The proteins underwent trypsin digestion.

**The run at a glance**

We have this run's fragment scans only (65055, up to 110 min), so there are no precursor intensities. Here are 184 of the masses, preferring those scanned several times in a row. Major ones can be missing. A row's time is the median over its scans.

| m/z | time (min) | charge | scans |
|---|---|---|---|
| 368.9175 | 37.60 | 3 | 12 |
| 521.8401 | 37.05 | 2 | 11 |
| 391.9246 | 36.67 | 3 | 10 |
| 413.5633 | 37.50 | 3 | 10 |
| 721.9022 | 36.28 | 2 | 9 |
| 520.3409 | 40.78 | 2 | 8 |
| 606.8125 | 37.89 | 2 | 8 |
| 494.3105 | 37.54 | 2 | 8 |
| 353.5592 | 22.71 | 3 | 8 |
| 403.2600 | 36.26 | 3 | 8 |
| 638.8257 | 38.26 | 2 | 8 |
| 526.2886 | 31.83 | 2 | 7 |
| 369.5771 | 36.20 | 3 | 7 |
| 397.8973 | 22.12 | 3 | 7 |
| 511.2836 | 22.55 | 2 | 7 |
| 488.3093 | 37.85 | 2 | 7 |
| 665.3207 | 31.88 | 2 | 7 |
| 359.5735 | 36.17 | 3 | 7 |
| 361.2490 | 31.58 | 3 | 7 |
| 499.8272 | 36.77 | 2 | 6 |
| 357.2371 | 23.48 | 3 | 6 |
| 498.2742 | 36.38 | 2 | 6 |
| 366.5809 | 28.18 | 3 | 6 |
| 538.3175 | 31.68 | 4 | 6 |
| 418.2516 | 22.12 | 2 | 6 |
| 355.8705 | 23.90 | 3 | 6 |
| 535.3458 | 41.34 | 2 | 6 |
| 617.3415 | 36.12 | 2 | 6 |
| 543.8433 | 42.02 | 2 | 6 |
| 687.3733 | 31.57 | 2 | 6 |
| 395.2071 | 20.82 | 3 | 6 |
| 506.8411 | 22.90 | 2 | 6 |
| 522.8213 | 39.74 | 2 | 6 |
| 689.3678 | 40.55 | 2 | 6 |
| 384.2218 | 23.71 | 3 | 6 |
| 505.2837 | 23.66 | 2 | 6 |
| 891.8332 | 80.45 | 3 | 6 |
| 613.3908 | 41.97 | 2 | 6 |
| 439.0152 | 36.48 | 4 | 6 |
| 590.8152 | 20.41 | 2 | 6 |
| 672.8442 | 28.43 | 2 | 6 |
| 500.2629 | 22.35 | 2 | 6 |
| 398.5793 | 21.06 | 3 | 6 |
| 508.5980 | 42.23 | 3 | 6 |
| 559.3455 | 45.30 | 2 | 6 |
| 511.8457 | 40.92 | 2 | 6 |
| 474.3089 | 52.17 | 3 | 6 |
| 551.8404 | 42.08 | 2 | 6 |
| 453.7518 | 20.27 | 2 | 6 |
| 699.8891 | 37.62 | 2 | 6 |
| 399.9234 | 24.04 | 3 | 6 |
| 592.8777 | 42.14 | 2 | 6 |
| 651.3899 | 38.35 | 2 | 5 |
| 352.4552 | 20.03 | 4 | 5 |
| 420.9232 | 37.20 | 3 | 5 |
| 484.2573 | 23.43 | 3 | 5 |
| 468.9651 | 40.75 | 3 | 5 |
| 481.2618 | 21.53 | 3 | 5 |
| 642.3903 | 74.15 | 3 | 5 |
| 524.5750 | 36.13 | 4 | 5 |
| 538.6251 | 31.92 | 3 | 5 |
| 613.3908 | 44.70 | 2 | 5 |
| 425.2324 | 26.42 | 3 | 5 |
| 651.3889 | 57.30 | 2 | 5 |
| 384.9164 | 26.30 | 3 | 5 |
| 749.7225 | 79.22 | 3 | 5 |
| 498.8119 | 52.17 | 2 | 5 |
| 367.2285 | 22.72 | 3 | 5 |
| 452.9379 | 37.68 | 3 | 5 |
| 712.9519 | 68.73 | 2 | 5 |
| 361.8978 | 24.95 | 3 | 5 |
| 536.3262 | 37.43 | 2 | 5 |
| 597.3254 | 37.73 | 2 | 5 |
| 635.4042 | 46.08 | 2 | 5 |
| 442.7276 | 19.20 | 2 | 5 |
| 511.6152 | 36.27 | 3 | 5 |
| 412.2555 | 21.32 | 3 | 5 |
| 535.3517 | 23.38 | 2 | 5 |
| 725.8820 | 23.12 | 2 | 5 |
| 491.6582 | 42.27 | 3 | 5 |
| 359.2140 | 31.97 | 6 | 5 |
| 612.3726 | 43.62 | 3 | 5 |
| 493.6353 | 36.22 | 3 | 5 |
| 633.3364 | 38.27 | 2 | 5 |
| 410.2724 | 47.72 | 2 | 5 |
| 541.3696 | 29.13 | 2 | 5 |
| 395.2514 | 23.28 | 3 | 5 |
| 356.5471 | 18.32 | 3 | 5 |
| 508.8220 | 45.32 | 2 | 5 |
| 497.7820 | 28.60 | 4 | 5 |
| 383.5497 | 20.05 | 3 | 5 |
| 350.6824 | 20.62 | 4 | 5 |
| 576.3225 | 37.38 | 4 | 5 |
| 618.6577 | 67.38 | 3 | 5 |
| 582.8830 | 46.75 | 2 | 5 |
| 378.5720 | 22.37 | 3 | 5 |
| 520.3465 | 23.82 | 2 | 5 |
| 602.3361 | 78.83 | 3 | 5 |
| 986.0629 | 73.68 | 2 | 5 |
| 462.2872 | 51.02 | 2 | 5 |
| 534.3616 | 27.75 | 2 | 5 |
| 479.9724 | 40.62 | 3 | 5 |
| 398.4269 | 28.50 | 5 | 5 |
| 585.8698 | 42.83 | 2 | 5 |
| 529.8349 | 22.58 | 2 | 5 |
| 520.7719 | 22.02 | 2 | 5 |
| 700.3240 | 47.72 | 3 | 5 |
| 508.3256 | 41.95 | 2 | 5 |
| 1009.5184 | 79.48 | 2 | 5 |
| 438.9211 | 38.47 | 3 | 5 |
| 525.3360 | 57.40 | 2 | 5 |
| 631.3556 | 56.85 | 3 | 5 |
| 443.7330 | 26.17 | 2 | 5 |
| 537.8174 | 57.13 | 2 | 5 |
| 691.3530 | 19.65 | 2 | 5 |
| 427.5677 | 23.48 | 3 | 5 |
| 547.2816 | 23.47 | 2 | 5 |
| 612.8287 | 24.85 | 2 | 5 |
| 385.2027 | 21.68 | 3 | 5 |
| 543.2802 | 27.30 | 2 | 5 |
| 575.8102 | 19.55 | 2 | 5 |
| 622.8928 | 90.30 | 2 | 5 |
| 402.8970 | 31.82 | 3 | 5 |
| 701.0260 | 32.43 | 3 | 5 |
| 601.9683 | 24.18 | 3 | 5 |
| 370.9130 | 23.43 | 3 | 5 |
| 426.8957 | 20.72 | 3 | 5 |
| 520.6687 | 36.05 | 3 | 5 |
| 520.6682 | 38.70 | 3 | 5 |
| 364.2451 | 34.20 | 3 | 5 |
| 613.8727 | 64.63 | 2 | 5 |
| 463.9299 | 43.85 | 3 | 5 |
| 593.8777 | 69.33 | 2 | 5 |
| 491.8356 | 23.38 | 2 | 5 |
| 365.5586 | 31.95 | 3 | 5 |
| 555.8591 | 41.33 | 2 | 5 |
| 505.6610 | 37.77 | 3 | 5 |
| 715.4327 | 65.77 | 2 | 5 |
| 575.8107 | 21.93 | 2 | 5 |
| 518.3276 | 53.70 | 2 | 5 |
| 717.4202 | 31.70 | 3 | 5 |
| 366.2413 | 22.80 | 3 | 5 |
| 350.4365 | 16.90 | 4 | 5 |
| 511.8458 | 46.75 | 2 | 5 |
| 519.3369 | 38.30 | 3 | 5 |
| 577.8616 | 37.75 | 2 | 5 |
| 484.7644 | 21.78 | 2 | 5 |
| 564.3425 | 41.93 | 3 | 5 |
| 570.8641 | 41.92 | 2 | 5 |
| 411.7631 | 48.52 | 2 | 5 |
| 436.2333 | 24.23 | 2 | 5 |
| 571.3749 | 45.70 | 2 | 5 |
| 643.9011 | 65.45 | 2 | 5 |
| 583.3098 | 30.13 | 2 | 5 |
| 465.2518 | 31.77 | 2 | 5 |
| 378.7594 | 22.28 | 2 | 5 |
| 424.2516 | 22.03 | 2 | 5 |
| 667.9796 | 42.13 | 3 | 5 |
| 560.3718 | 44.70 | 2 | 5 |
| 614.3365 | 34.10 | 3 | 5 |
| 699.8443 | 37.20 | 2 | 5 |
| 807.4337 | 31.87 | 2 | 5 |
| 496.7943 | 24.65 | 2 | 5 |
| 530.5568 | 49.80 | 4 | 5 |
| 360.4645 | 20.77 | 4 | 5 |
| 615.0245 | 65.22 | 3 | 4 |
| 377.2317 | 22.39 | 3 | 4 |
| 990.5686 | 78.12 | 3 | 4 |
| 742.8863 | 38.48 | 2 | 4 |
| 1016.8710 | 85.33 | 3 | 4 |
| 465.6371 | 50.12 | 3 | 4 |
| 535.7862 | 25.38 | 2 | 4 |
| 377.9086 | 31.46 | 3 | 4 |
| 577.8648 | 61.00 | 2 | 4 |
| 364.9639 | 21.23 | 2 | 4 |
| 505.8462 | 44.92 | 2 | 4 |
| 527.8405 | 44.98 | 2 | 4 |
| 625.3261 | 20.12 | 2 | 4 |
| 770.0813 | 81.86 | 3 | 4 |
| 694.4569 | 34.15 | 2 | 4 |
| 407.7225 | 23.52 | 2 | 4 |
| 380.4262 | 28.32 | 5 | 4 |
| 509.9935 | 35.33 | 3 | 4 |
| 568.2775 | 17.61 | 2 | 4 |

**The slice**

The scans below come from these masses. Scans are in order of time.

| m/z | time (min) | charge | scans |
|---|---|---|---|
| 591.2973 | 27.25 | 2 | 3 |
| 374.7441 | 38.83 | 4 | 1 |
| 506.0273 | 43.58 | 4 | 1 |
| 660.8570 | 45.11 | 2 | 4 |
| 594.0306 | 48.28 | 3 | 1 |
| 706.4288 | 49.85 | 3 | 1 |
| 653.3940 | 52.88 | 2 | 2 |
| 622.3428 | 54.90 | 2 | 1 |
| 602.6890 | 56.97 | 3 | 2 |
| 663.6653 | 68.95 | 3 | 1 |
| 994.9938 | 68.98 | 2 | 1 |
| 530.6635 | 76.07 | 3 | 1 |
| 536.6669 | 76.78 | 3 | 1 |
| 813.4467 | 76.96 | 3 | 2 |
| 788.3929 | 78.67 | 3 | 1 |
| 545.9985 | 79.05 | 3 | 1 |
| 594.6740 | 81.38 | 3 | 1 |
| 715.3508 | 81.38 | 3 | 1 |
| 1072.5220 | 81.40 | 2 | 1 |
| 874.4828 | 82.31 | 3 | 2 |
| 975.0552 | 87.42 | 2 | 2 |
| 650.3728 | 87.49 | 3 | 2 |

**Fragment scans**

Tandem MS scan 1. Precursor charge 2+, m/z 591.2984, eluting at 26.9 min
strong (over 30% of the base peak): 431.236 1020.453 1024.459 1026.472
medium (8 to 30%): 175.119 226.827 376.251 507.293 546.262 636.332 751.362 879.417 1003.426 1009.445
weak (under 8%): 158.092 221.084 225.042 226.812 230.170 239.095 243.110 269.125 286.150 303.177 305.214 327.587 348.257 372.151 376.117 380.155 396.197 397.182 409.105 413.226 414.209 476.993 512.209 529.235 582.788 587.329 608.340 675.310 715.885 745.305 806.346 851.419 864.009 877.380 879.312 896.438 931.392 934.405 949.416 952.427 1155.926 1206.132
Proposed sequence: (tmtpro)-AMEDQQR
Chance of being right: 99%
Identified fragments: 158.092 -> y1-NH3, 175.119 -> y1, 286.150 -> y2-NH3, 303.177 -> y2, 305.214 -> tag ion, 348.257 -> a1, 372.151 -> int(DQQ), 376.117 -> int(MED), 376.251 -> b1, 413.226 -> y3-H2O, 414.209 -> y3-NH3, 431.236 -> y3, 507.293 -> b2, 529.235 -> y4-NH3, 546.262 -> y4, 582.788 -> p-NH3++, 608.340 -> a3, 636.332 -> b3, 675.310 -> y5, 751.362 -> b4, 806.346 -> y6, 851.419 -> a5, 879.417 -> b5

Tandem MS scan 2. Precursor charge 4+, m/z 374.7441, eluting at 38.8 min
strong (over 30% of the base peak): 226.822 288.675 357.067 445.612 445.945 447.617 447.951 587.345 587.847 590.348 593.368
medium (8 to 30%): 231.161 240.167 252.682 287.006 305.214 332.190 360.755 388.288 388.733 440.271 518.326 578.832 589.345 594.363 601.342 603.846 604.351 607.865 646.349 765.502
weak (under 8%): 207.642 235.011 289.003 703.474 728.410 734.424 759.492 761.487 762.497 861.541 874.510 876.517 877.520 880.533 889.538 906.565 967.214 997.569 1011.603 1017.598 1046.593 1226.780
Proposed sequence: (tmtpro)-RDSILK(tmtpro)R
Chance of being right: 90%
Identified fragments: 231.161 -> b1++, 288.675 -> b2++, 305.214 -> tag ion, 332.190 -> b3++, 360.755 -> y3++, 388.733 -> b4++, 518.326 -> y6++, 646.349 -> b3-NH3, 703.474 -> y3-NH3, 861.541 -> a5, 889.538 -> b5

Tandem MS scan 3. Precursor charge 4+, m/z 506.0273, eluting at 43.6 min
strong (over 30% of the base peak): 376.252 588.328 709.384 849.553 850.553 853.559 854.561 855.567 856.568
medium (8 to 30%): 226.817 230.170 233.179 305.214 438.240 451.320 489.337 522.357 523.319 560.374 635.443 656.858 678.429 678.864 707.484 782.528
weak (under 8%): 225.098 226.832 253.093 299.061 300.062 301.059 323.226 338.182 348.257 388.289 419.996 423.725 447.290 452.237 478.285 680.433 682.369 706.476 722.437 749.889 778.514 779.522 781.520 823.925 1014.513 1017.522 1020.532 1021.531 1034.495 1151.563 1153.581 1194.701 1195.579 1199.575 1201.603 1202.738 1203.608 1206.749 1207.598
Proposed sequence: (tmtpro)-AFADHGYK(tmtpro)GQYR
Chance of being right: 99%
Identified fragments: 305.214 -> tag ion, 338.182 -> y2, 348.257 -> a1, 376.252 -> b1, 423.725 -> b5++, 438.240 -> y8+++, 452.237 -> b6++, 478.285 -> y5++, 523.319 -> b2, 588.328 -> y7++, 656.858 -> y8++, 709.384 -> b4, 749.889 -> y10++

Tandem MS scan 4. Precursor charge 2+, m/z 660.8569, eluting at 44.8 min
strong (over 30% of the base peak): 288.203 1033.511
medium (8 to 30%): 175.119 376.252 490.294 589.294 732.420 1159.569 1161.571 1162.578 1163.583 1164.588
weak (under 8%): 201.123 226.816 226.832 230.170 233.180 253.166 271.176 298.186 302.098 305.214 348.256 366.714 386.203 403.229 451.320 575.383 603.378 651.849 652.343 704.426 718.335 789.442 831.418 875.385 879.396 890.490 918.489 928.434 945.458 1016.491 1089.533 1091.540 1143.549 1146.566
Proposed sequence: (tmtpro)-ANLEGEDIR
Chance of being right: 99%
Identified fragments: 175.119 -> y1, 271.176 -> y2-NH3, 288.203 -> y2, 302.098 -> int(GED), 305.214 -> tag ion, 348.256 -> a1, 376.252 -> b1, 386.203 -> y3-NH3, 403.229 -> y3, 490.294 -> b2, 575.383 -> a3, 589.294 -> y5, 603.378 -> b3, 651.849 -> p-H2O++, 652.343 -> p-NH3++, 704.426 -> a4, 718.335 -> y6, 732.420 -> b4, 789.442 -> b5, 831.418 -> y7, 890.490 -> a6, 918.489 -> b6, 928.434 -> y8-NH3, 945.458 -> y8, 1016.491 -> b7-NH3, 1033.511 -> b7

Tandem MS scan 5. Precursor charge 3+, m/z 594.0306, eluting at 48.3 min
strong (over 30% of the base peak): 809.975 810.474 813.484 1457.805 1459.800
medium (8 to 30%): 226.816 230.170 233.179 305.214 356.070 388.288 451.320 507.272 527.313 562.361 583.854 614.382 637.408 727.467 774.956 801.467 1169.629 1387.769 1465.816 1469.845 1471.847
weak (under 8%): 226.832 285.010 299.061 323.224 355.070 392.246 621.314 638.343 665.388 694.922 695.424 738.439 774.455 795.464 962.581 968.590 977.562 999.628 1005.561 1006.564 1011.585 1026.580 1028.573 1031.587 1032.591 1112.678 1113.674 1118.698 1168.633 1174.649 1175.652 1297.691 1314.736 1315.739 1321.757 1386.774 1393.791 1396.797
Proposed sequence: (tmtpro)-SDNK(tmtpro)LYK(tmtpro)
Chance of being right: 99%
Identified fragments: 305.214 -> tag ion, 392.246 -> b1, 451.320 -> y1, 507.272 -> b2, 527.313 -> b4++, 583.854 -> b5++, 614.382 -> y2, 621.314 -> b3, 637.408 -> y5++, 665.388 -> b6++, 694.922 -> y6++, 695.424 -> y6++ isotope, 727.467 -> y3

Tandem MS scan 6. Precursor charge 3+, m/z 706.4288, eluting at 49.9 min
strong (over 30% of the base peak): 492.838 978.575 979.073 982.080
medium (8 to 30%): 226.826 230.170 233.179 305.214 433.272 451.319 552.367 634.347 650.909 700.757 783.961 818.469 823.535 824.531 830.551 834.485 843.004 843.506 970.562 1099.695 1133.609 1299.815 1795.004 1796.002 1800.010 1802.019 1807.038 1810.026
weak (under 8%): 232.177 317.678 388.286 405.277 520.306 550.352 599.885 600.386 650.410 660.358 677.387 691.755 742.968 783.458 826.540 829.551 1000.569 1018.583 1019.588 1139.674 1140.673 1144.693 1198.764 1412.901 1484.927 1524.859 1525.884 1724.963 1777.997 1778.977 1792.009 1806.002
Proposed sequence: (tmtpro)-QSNALTVDK(tmtpro)TK(tmtpro)
Chance of being right: 99%
Identified fragments: 305.214 -> tag ion, 405.277 -> a1, 433.272 -> b1, 451.319 -> y1, 492.838 -> y3++, 520.306 -> b2, 550.352 -> y4++, 552.367 -> y2, 599.885 -> y5++, 634.347 -> b3, 650.410 -> y6++, 650.909 -> y6++ isotope, 700.757 -> p-NH3+++, 783.458 -> b9++, 783.961 -> b9++ isotope, 818.469 -> b5, 843.004 -> y10++, 843.506 -> y10++ isotope, 1000.569 -> b7-H2O, 1018.583 -> b7, 1019.588 -> b7 isotope, 1099.695 -> y4, 1133.609 -> b8, 1198.764 -> y5, 1299.815 -> y6, 1412.901 -> y7

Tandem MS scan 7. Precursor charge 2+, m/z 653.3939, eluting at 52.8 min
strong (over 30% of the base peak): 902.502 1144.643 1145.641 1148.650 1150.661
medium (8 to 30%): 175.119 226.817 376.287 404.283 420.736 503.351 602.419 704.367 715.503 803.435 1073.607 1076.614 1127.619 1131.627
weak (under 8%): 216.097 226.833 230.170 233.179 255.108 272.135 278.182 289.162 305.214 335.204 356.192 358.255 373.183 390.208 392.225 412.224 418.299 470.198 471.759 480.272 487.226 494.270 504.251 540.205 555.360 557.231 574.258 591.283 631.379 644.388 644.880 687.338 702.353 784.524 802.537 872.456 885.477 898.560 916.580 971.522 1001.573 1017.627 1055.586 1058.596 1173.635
Proposed sequence: (tmtpro)-VVVLSNTNR
Chance of being right: 99%
Identified fragments: 175.119 -> y1, 272.135 -> y2-NH3, 289.162 -> y2, 305.214 -> tag ion, 373.183 -> y3-NH3, 376.287 -> a1, 390.208 -> y3, 404.283 -> b1, 487.226 -> y4-NH3, 503.351 -> b2, 504.251 -> y4, 574.258 -> y5-NH3, 591.283 -> y5, 602.419 -> b3, 644.388 -> p-H2O++, 644.880 -> p-NH3++, 687.338 -> y6-NH3, 704.367 -> y6, 715.503 -> b4, 784.524 -> b5-H2O, 802.537 -> b5, 803.435 -> y7, 885.477 -> y8-NH3, 898.560 -> b6-H2O, 902.502 -> y8, 916.580 -> b6, 1017.627 -> b7

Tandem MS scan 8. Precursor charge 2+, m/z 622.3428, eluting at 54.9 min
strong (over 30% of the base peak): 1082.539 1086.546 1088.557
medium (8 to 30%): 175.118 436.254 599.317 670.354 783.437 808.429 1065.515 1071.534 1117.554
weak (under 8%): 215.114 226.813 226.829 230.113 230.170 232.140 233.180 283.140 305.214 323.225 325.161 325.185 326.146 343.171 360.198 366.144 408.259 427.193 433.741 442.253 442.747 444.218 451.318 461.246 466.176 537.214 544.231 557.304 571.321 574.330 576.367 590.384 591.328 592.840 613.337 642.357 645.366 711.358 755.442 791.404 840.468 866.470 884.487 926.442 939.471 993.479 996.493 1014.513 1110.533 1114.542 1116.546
Proposed sequence: (tmtpro)-MYALTQGR
Chance of being right: 99%
Identified fragments: 175.118 -> y1, 215.114 -> y2-NH3, 232.140 -> y2, 305.214 -> tag ion, 343.171 -> y3-NH3, 360.198 -> y3, 408.259 -> a1, 436.254 -> b1, 444.218 -> y4-NH3, 461.246 -> y4, 557.304 -> y5-NH3, 571.321 -> a2, 574.330 -> y5, 599.317 -> b2, 613.337 -> p-H2O++, 642.357 -> a3, 645.366 -> y6, 670.354 -> b3, 755.442 -> a4, 783.437 -> b4, 791.404 -> y7-NH3, 808.429 -> y7, 866.470 -> b5-H2O, 884.487 -> b5

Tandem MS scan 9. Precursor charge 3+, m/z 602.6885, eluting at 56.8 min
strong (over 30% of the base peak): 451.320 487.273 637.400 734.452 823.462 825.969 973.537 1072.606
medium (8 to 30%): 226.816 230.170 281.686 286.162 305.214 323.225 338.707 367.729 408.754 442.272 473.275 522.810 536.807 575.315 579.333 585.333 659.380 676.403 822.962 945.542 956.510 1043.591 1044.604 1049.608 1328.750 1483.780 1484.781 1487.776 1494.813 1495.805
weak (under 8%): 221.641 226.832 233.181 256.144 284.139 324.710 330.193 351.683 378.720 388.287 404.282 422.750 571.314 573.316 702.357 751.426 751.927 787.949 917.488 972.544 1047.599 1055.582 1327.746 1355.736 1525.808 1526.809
Proposed sequence: (tmtpro)-TRNPAEVPWK(tmtpro)
Chance of being right: 99%
Identified fragments: 256.144 -> int(PW-CO), 281.686 -> b2++, 284.139 -> int(PW), 305.214 -> tag ion, 330.193 -> b3-NH3++, 338.707 -> b3++, 367.729 -> y3++, 378.720 -> b4-NH3++, 408.754 -> y4-NH3++, 422.750 -> b5++, 451.320 -> y1, 473.275 -> y5-NH3++, 487.273 -> b6++, 536.807 -> b7++, 585.333 -> b8++, 637.400 -> y2, 659.380 -> b3-NH3, 676.403 -> b3, 734.452 -> y3, 945.542 -> y5-NH3, 956.510 -> b6-NH3, 973.537 -> b6, 1055.582 -> b7-NH3, 1072.606 -> b7, 1327.746 -> a9, 1328.750 -> a9 isotope, 1355.736 -> b9

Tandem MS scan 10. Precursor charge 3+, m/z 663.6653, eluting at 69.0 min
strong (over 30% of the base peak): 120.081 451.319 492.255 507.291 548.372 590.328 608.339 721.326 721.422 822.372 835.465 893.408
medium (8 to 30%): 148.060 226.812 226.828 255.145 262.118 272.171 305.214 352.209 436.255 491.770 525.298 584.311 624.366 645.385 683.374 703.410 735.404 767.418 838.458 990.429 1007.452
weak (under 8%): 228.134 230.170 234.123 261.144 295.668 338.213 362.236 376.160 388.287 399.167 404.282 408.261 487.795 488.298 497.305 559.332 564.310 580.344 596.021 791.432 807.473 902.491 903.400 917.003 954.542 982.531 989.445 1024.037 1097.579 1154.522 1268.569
Proposed sequence: (tmtpro)-MATLNFNATGGDGYPR
Chance of being right: 99%
Identified fragments: 120.081 -> imm. F, 228.134 -> int(LN), 234.123 -> int(NF-CO), 255.145 -> y2-NH3, 262.118 -> int(NF), 272.171 -> y2, 305.214 -> tag ion, 376.160 -> int(NFN), 408.261 -> a1, 436.255 -> b1, 492.255 -> y4, 507.291 -> b2, 580.344 -> a3, 590.328 -> b3-H2O, 608.339 -> b3, 703.410 -> b4-H2O, 721.326 -> y7, 721.422 -> b4, 807.473 -> a5, 822.372 -> y8, 835.465 -> b5, 893.408 -> y9, 954.542 -> a6, 982.531 -> b6, 989.445 -> y10-H2O, 990.429 -> y10-NH3, 1007.452 -> y10, 1154.522 -> y11, 1268.569 -> y12

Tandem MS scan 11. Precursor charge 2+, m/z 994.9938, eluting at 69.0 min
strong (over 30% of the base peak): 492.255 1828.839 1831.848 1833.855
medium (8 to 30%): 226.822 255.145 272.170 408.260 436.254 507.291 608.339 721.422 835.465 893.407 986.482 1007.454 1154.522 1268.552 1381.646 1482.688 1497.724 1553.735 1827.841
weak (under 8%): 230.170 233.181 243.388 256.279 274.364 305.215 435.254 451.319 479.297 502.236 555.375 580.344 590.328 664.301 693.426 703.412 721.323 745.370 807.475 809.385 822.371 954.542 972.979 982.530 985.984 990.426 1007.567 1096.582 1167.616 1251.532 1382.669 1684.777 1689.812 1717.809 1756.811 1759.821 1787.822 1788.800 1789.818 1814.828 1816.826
The same neutral mass as scan 10, at another charge and at about the same time. Recurring here: that scan's y2, y4, y7, y8, y9, y10, y11 and y12.
Proposed sequence: (tmtpro)-MATLNFNATGGDGYPR
Chance of being right: 99%
Identified fragments: 255.145 -> y2-NH3, 272.170 -> y2, 305.215 -> tag ion, 408.260 -> a1, 436.254 -> b1, 479.297 -> a2, 492.255 -> y4, 507.291 -> b2, 580.344 -> a3, 590.328 -> b3-H2O, 608.339 -> b3, 664.301 -> y6, 693.426 -> a4, 703.412 -> b4-H2O, 721.323 -> y7, 721.422 -> b4, 822.371 -> y8, 835.465 -> b5, 893.407 -> y9, 954.542 -> a6, 982.530 -> b6, 985.984 -> p-H2O++, 986.482 -> p-NH3++, 990.426 -> y10-NH3, 1007.454 -> y10, 1096.582 -> b7, 1154.522 -> y11, 1167.616 -> b8, 1251.532 -> y12-NH3, 1268.552 -> y12, 1381.646 -> y13, 1482.688 -> y14, 1497.724 -> b12, 1553.735 -> y15, 1689.812 -> a14, 1717.809 -> b14

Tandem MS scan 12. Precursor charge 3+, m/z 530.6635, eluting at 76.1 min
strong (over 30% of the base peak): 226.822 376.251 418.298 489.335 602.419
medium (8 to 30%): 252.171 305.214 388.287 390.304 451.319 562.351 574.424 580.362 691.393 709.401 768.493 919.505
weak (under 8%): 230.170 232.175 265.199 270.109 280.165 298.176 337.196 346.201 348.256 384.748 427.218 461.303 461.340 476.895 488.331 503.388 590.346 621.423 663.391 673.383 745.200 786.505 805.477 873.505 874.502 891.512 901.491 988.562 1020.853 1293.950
Proposed sequence: unidentified

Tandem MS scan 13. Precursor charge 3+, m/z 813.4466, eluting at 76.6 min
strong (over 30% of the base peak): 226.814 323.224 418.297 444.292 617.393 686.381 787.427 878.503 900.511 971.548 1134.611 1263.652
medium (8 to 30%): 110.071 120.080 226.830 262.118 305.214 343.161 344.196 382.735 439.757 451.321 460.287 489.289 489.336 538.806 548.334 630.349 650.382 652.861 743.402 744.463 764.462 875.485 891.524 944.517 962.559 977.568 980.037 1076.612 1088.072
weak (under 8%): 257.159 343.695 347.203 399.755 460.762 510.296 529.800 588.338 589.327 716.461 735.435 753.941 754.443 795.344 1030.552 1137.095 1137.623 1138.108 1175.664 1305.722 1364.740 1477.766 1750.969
Proposed sequence: (tmtpro)-GVSPVFAGGVEYAITPEIATR
Chance of being right: 99%
Identified fragments: 120.080 -> imm. F, 305.214 -> tag ion, 343.161 -> int(GGVE), 343.695 -> y6++, 344.196 -> int(PVF), 347.203 -> y3, 460.287 -> y4, 548.334 -> b3, 589.327 -> y5, 686.381 -> y6, 787.427 -> y7, 891.524 -> b6, 900.511 -> y8, 962.559 -> b7, 971.548 -> y9, 1076.612 -> b9, 1134.611 -> y10, 1175.664 -> b10, 1263.652 -> y11

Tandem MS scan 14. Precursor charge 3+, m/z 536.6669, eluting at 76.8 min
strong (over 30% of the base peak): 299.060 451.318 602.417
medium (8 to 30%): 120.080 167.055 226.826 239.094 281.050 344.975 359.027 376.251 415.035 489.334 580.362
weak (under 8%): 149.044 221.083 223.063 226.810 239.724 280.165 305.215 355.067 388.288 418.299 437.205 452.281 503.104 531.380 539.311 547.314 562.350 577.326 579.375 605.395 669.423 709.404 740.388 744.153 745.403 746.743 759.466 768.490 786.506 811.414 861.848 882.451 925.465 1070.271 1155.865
Proposed sequence: (tmtpro)-ALLPSLEEK(tmtpro)
Chance of being right: 99%
Identified fragments: 305.215 -> tag ion, 376.251 -> b1, 451.318 -> y1, 489.334 -> b2, 562.350 -> y2-H2O, 580.362 -> y2, 602.417 -> b3, 709.404 -> y3, 768.490 -> b5-H2O, 786.506 -> b5

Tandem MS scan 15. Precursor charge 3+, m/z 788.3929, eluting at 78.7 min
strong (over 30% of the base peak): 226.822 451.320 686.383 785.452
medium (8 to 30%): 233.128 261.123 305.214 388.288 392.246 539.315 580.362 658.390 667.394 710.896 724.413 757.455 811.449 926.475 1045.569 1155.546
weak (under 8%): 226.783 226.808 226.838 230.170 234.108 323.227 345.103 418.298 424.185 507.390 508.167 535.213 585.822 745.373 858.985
Proposed sequence: (tmtpro)-SFFVPYYNDDSGSEK(tmtpro)
Chance of being right: 99%
Identified fragments: 233.128 -> int(PY-CO), 261.123 -> int(PY), 305.214 -> tag ion, 345.103 -> int(NDD), 392.246 -> b1, 424.185 -> int(PYY), 451.320 -> y1, 508.167 -> int(YNDD), 539.315 -> b2, 580.362 -> y2, 658.390 -> a3, 667.394 -> y3, 686.383 -> b3, 724.413 -> y4, 757.455 -> a4, 785.452 -> b4, 811.449 -> y5, 926.475 -> y6, 1045.569 -> b6, 1155.546 -> y8

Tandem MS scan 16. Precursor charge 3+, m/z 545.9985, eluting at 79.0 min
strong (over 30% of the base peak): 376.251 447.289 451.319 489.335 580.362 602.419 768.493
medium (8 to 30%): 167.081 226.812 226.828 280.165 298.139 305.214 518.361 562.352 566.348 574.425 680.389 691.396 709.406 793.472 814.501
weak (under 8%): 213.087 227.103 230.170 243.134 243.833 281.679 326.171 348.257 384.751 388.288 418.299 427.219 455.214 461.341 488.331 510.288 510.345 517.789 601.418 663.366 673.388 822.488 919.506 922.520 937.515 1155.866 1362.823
Compared with scan 14, the neutral mass is about 27.99 Da heavier. Shared peaks include scan 14's b1, b2, b3, y1, y2 and y3. Moved by the same mass: scan 14's b5 to 814.501.
Proposed sequence: (tmtpro)-ALLPS(fo)LEEK(tmtpro)
Chance of being right: 90%
Identified fragments: 213.087 -> int(PS(fo)), 243.134 -> int(LE), 281.679 -> y2-H2O++, 305.214 -> tag ion, 326.171 -> int(LPS(fo)), 348.257 -> a1, 376.251 -> b1, 451.319 -> y1, 455.214 -> int(PS(fo)LE), 461.341 -> a2, 489.335 -> b2, 517.789 -> y6++, 562.352 -> y2-H2O, 574.425 -> a3, 580.362 -> y2, 602.419 -> b3, 691.396 -> y3-H2O, 709.406 -> y3, 814.501 -> b5, 822.488 -> y4, 919.506 -> y5-H2O, 937.515 -> y5

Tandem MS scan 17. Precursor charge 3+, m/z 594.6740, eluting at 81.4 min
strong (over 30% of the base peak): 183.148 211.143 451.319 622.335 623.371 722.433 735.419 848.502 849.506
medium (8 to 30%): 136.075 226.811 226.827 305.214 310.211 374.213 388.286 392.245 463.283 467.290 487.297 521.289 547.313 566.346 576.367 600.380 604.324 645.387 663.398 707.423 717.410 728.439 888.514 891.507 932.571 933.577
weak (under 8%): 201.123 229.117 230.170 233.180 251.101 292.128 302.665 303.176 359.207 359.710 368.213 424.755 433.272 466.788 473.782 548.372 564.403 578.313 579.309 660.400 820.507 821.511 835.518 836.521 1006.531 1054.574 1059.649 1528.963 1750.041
Proposed sequence: (tmtpro)-SALSLDYQLIAGAR
Chance of being right: 99%
Identified fragments: 136.075 -> imm. Y, 303.176 -> y3, 305.214 -> tag ion, 374.213 -> y4, 392.245 -> b1, 463.283 -> b2, 487.297 -> y5, 548.372 -> a3, 576.367 -> b3, 600.380 -> y6, 645.387 -> b4-H2O, 663.398 -> b4, 728.439 -> y7, 891.507 -> b6, 1006.531 -> y9, 1054.574 -> b7

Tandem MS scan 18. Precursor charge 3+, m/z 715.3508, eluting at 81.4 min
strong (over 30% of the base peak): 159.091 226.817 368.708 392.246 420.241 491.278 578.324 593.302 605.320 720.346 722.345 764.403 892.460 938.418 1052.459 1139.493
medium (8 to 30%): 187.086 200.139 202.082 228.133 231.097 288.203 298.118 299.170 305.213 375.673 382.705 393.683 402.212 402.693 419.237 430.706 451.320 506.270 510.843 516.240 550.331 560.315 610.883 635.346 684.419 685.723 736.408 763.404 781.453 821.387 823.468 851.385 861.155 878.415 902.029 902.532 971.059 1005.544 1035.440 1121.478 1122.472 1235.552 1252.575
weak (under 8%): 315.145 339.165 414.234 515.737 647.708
Proposed sequence: (tmtpro)-SWWQLSNSEESSPFR
Chance of being right: 99%
Identified fragments: 159.091 -> imm. W, 202.082 -> int(SN), 305.213 -> tag ion, 315.145 -> int(WQ), 392.246 -> b1, 402.212 -> y3-NH3, 419.237 -> y3, 506.270 -> y4, 550.331 -> a2, 560.315 -> b2-H2O, 578.324 -> b2, 593.302 -> y5, 722.345 -> y6, 736.408 -> a3, 764.403 -> b3, 851.385 -> y7, 892.460 -> b4, 938.418 -> y8, 1005.544 -> b5, 1035.440 -> y9-NH3, 1052.459 -> y9, 1121.478 -> y10-H2O, 1122.472 -> y10-NH3, 1139.493 -> y10, 1235.552 -> y11-NH3, 1252.575 -> y11
Looks chimeric with: (tmtpro)-DANDTGSTEVQVALLTAQINHLQGHFAEHK(tmtpro)K(tmtpro) (6+, m/z 715.06): 451.320 -> y1, 491.278 -> b2, 605.320 -> b3, 720.346 -> b4, 821.387 -> b5, 878.415 -> b6

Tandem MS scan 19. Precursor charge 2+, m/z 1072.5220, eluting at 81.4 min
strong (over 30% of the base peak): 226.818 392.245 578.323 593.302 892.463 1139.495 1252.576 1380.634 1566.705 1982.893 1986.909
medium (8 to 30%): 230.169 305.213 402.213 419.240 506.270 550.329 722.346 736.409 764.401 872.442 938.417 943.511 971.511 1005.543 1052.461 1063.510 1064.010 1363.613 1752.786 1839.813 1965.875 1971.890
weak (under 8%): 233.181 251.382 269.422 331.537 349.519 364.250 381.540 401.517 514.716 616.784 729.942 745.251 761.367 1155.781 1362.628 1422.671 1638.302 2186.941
The same neutral mass as scan 18, at another charge and at about the same time. Recurring here: scan 18's y3, y4, y5, y6, y8, y9, y10 and y11.
Proposed sequence: (tmtpro)-SWWQLSNSEESSPFR
Chance of being right: 99%
Identified fragments: 305.213 -> tag ion, 364.250 -> a1, 392.245 -> b1, 402.213 -> y3-NH3, 419.240 -> y3, 506.270 -> y4, 550.329 -> a2, 578.323 -> b2, 593.302 -> y5, 722.346 -> y6, 736.409 -> a3, 764.401 -> b3, 892.463 -> b4, 938.417 -> y8, 1005.543 -> b5, 1052.461 -> y9, 1063.510 -> p-H2O++, 1064.010 -> p-NH3++, 1139.495 -> y10, 1252.576 -> y11, 1362.628 -> y12-H2O, 1363.613 -> y12-NH3, 1380.634 -> y12, 1566.705 -> y13, 1752.786 -> y14

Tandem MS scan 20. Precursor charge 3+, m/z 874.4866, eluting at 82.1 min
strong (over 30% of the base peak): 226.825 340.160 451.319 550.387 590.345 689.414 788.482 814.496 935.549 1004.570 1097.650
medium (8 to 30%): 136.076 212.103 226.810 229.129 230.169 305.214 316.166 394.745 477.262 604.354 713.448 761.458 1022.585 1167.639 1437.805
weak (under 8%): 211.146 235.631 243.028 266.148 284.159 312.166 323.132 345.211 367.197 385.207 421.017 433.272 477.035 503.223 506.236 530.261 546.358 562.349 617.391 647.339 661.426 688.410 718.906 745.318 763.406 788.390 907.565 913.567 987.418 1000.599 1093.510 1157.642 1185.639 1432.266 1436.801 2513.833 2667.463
Proposed sequence: (tmtpro)-GDIVVFSYPNQPSVTYVK(tmtpro)
Chance of being right: 99%
Identified fragments: 136.076 -> imm. Y, 212.103 -> int(PN), 266.148 -> int(PSV-H2O), 284.159 -> int(PSV), 305.214 -> tag ion, 340.160 -> int(PNQ), 385.207 -> int(PSVT), 451.319 -> y1, 477.262 -> b2, 503.223 -> int(YPNQ), 550.387 -> y2, 562.349 -> a3, 590.345 -> b3, 604.354 -> y8-H2O++, 647.339 -> int(PSVTYV), 689.414 -> b4, 713.448 -> y3, 718.906 -> y10++, 788.482 -> b5, 814.496 -> y4, 913.567 -> y5, 935.549 -> b6, 1000.599 -> y6, 1004.570 -> b7-H2O, 1022.585 -> b7, 1097.650 -> y7, 1167.639 -> b8-H2O, 1185.639 -> b8, 1436.801 -> y10, 1437.805 -> y10 isotope

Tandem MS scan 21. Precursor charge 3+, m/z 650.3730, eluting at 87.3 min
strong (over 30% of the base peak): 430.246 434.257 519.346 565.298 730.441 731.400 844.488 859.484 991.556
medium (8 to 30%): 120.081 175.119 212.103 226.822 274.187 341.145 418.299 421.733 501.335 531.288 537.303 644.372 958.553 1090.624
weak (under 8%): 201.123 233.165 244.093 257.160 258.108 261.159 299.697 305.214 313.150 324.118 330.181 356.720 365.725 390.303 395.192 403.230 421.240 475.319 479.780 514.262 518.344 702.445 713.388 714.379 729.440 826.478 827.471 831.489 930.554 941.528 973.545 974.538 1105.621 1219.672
Proposed sequence: (tmtpro)-LTPNEVFLSIQEVR
Chance of being right: 99%
Identified fragments: 120.081 -> imm. F, 175.119 -> y1, 201.123 -> int(LS), 212.103 -> int(PN), 233.165 -> int(FL-CO), 244.093 -> int(NE), 257.160 -> y2-NH3, 258.108 -> int(QE), 261.159 -> int(FL), 274.187 -> y2, 305.214 -> tag ion, 313.150 -> int(TPN), 341.145 -> int(PNE), 390.303 -> a1, 403.230 -> y3, 418.299 -> b1, 501.335 -> b2-H2O, 514.262 -> y4-NH3, 519.346 -> b2, 531.288 -> y4, 537.303 -> y9-NH3++, 644.372 -> y5, 702.445 -> a4, 713.388 -> y6-H2O, 714.379 -> y6-NH3, 730.441 -> b4, 731.400 -> y6, 826.478 -> y7-H2O, 831.489 -> a5, 844.488 -> y7, 859.484 -> b5, 930.554 -> a6, 941.528 -> b6-NH3, 958.553 -> b6, 973.545 -> y8-H2O, 974.538 -> y8-NH3, 991.556 -> y8, 1090.624 -> y9, 1105.621 -> b7, 1219.672 -> y10

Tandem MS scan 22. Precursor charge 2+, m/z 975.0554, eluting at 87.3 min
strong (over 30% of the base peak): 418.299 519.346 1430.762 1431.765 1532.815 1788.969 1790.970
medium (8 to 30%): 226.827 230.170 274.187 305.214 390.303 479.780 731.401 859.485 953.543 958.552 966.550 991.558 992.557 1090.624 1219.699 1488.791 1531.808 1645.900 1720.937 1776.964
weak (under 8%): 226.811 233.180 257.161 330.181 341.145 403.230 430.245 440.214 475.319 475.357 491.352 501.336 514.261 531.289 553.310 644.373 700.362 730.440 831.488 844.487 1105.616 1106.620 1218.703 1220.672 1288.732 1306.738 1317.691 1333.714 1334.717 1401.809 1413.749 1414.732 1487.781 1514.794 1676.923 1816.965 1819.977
Same neutral mass as scan 21, at another charge and at about the same time. The peaks in common include scan 21's y2, y3, y4, y5, y6, y7, y8 and y9.
Proposed sequence: (tmtpro)-LTPNEVFLSIQEVR
Chance of being right: 99%
Identified fragments: 257.161 -> y2-NH3, 274.187 -> y2, 305.214 -> tag ion, 341.145 -> int(PNE), 390.303 -> a1, 403.230 -> y3, 418.299 -> b1, 440.214 -> int(PNEV), 491.352 -> a2, 501.336 -> b2-H2O, 514.261 -> y4-NH3, 519.346 -> b2, 531.289 -> y4, 644.373 -> y5, 700.362 -> int(PNEVFL), 730.440 -> b4, 731.401 -> y6, 831.488 -> a5, 844.487 -> y7, 859.485 -> b5, 958.552 -> b6, 991.558 -> y8, 1090.624 -> y9, 1105.616 -> b7, 1106.620 -> b7 isotope, 1218.703 -> b8, 1333.714 -> y11, 1334.717 -> y11 isotope, 1430.762 -> y12, 1514.794 -> y13-NH3, 1531.808 -> y13

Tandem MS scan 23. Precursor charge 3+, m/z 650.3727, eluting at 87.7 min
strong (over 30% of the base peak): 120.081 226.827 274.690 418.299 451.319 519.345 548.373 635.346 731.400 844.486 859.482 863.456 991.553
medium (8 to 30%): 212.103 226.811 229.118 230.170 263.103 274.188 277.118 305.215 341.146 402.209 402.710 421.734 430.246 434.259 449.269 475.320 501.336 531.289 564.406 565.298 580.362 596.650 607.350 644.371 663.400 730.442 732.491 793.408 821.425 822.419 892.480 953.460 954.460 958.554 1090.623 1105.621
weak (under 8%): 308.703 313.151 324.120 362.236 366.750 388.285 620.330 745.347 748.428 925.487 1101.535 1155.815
Same neutral mass as scan 22, at another charge and at about the same time. Shared peaks include scan 22's b7, y2, y4, y5, y6, y7, y8 and y9.
Proposed sequence: (tmtpro)-LTPNEVFLSIQEVR
Chance of being right: 99%
Identified fragments: 120.081 -> imm. F, 212.103 -> int(PN), 229.118 -> int(EV), 274.188 -> y2, 305.215 -> tag ion, 313.151 -> int(TPN), 341.146 -> int(PNE), 418.299 -> b1, 501.336 -> b2-H2O, 519.345 -> b2, 531.289 -> y4, 644.371 -> y5, 730.442 -> b4, 731.400 -> y6, 844.486 -> y7, 859.482 -> b5, 958.554 -> b6, 991.553 -> y8, 1090.623 -> y9, 1105.621 -> b7
Looks chimeric with: (tmtpro)-GSWLDFEFDPK(tmtpro) (3+, m/z 650.35): 449.269 -> b2, 451.319 -> y1, 548.373 -> y2, 635.346 -> b3, 663.400 -> y3, 748.428 -> b4, 863.456 -> b5

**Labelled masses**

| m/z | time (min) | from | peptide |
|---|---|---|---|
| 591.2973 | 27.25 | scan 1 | (tmtpro)-AMEDQQR |
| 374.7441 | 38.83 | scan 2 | (tmtpro)-RDSILK(tmtpro)R |
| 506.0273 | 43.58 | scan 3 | (tmtpro)-AFADHGYK(tmtpro)GQYR |
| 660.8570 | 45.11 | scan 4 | (tmtpro)-ANLEGEDIR |
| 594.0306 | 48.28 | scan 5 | (tmtpro)-SDNK(tmtpro)LYK(tmtpro) |
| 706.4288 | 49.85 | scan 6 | (tmtpro)-QSNALTVDK(tmtpro)TK(tmtpro) |
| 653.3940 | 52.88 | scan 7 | (tmtpro)-VVVLSNTNR |
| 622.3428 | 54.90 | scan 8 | (tmtpro)-MYALTQGR |
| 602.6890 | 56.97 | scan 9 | (tmtpro)-TRNPAEVPWK(tmtpro) |
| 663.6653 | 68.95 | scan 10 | (tmtpro)-MATLNFNATGGDGYPR |
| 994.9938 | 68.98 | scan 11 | (tmtpro)-MATLNFNATGGDGYPR |
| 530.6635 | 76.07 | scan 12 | not assigned |
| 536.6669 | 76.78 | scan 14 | (tmtpro)-ALLPSLEEK(tmtpro) |
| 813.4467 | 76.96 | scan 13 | (tmtpro)-GVSPVFAGGVEYAITPEIATR |
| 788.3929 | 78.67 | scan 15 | (tmtpro)-SFFVPYYNDDSGSEK(tmtpro) |
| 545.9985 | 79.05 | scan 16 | (tmtpro)-ALLPS(fo)LEEK(tmtpro) |
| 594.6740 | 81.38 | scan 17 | (tmtpro)-SALSLDYQLIAGAR |
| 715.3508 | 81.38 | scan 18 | (tmtpro)-SWWQLSNSEESSPFR |
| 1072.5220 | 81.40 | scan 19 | (tmtpro)-SWWQLSNSEESSPFR |
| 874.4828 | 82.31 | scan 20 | (tmtpro)-GDIVVFSYPNQPSVTYVK(tmtpro) |
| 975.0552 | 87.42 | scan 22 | (tmtpro)-LTPNEVFLSIQEVR |
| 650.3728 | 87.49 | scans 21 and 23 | (tmtpro)-LTPNEVFLSIQEVR |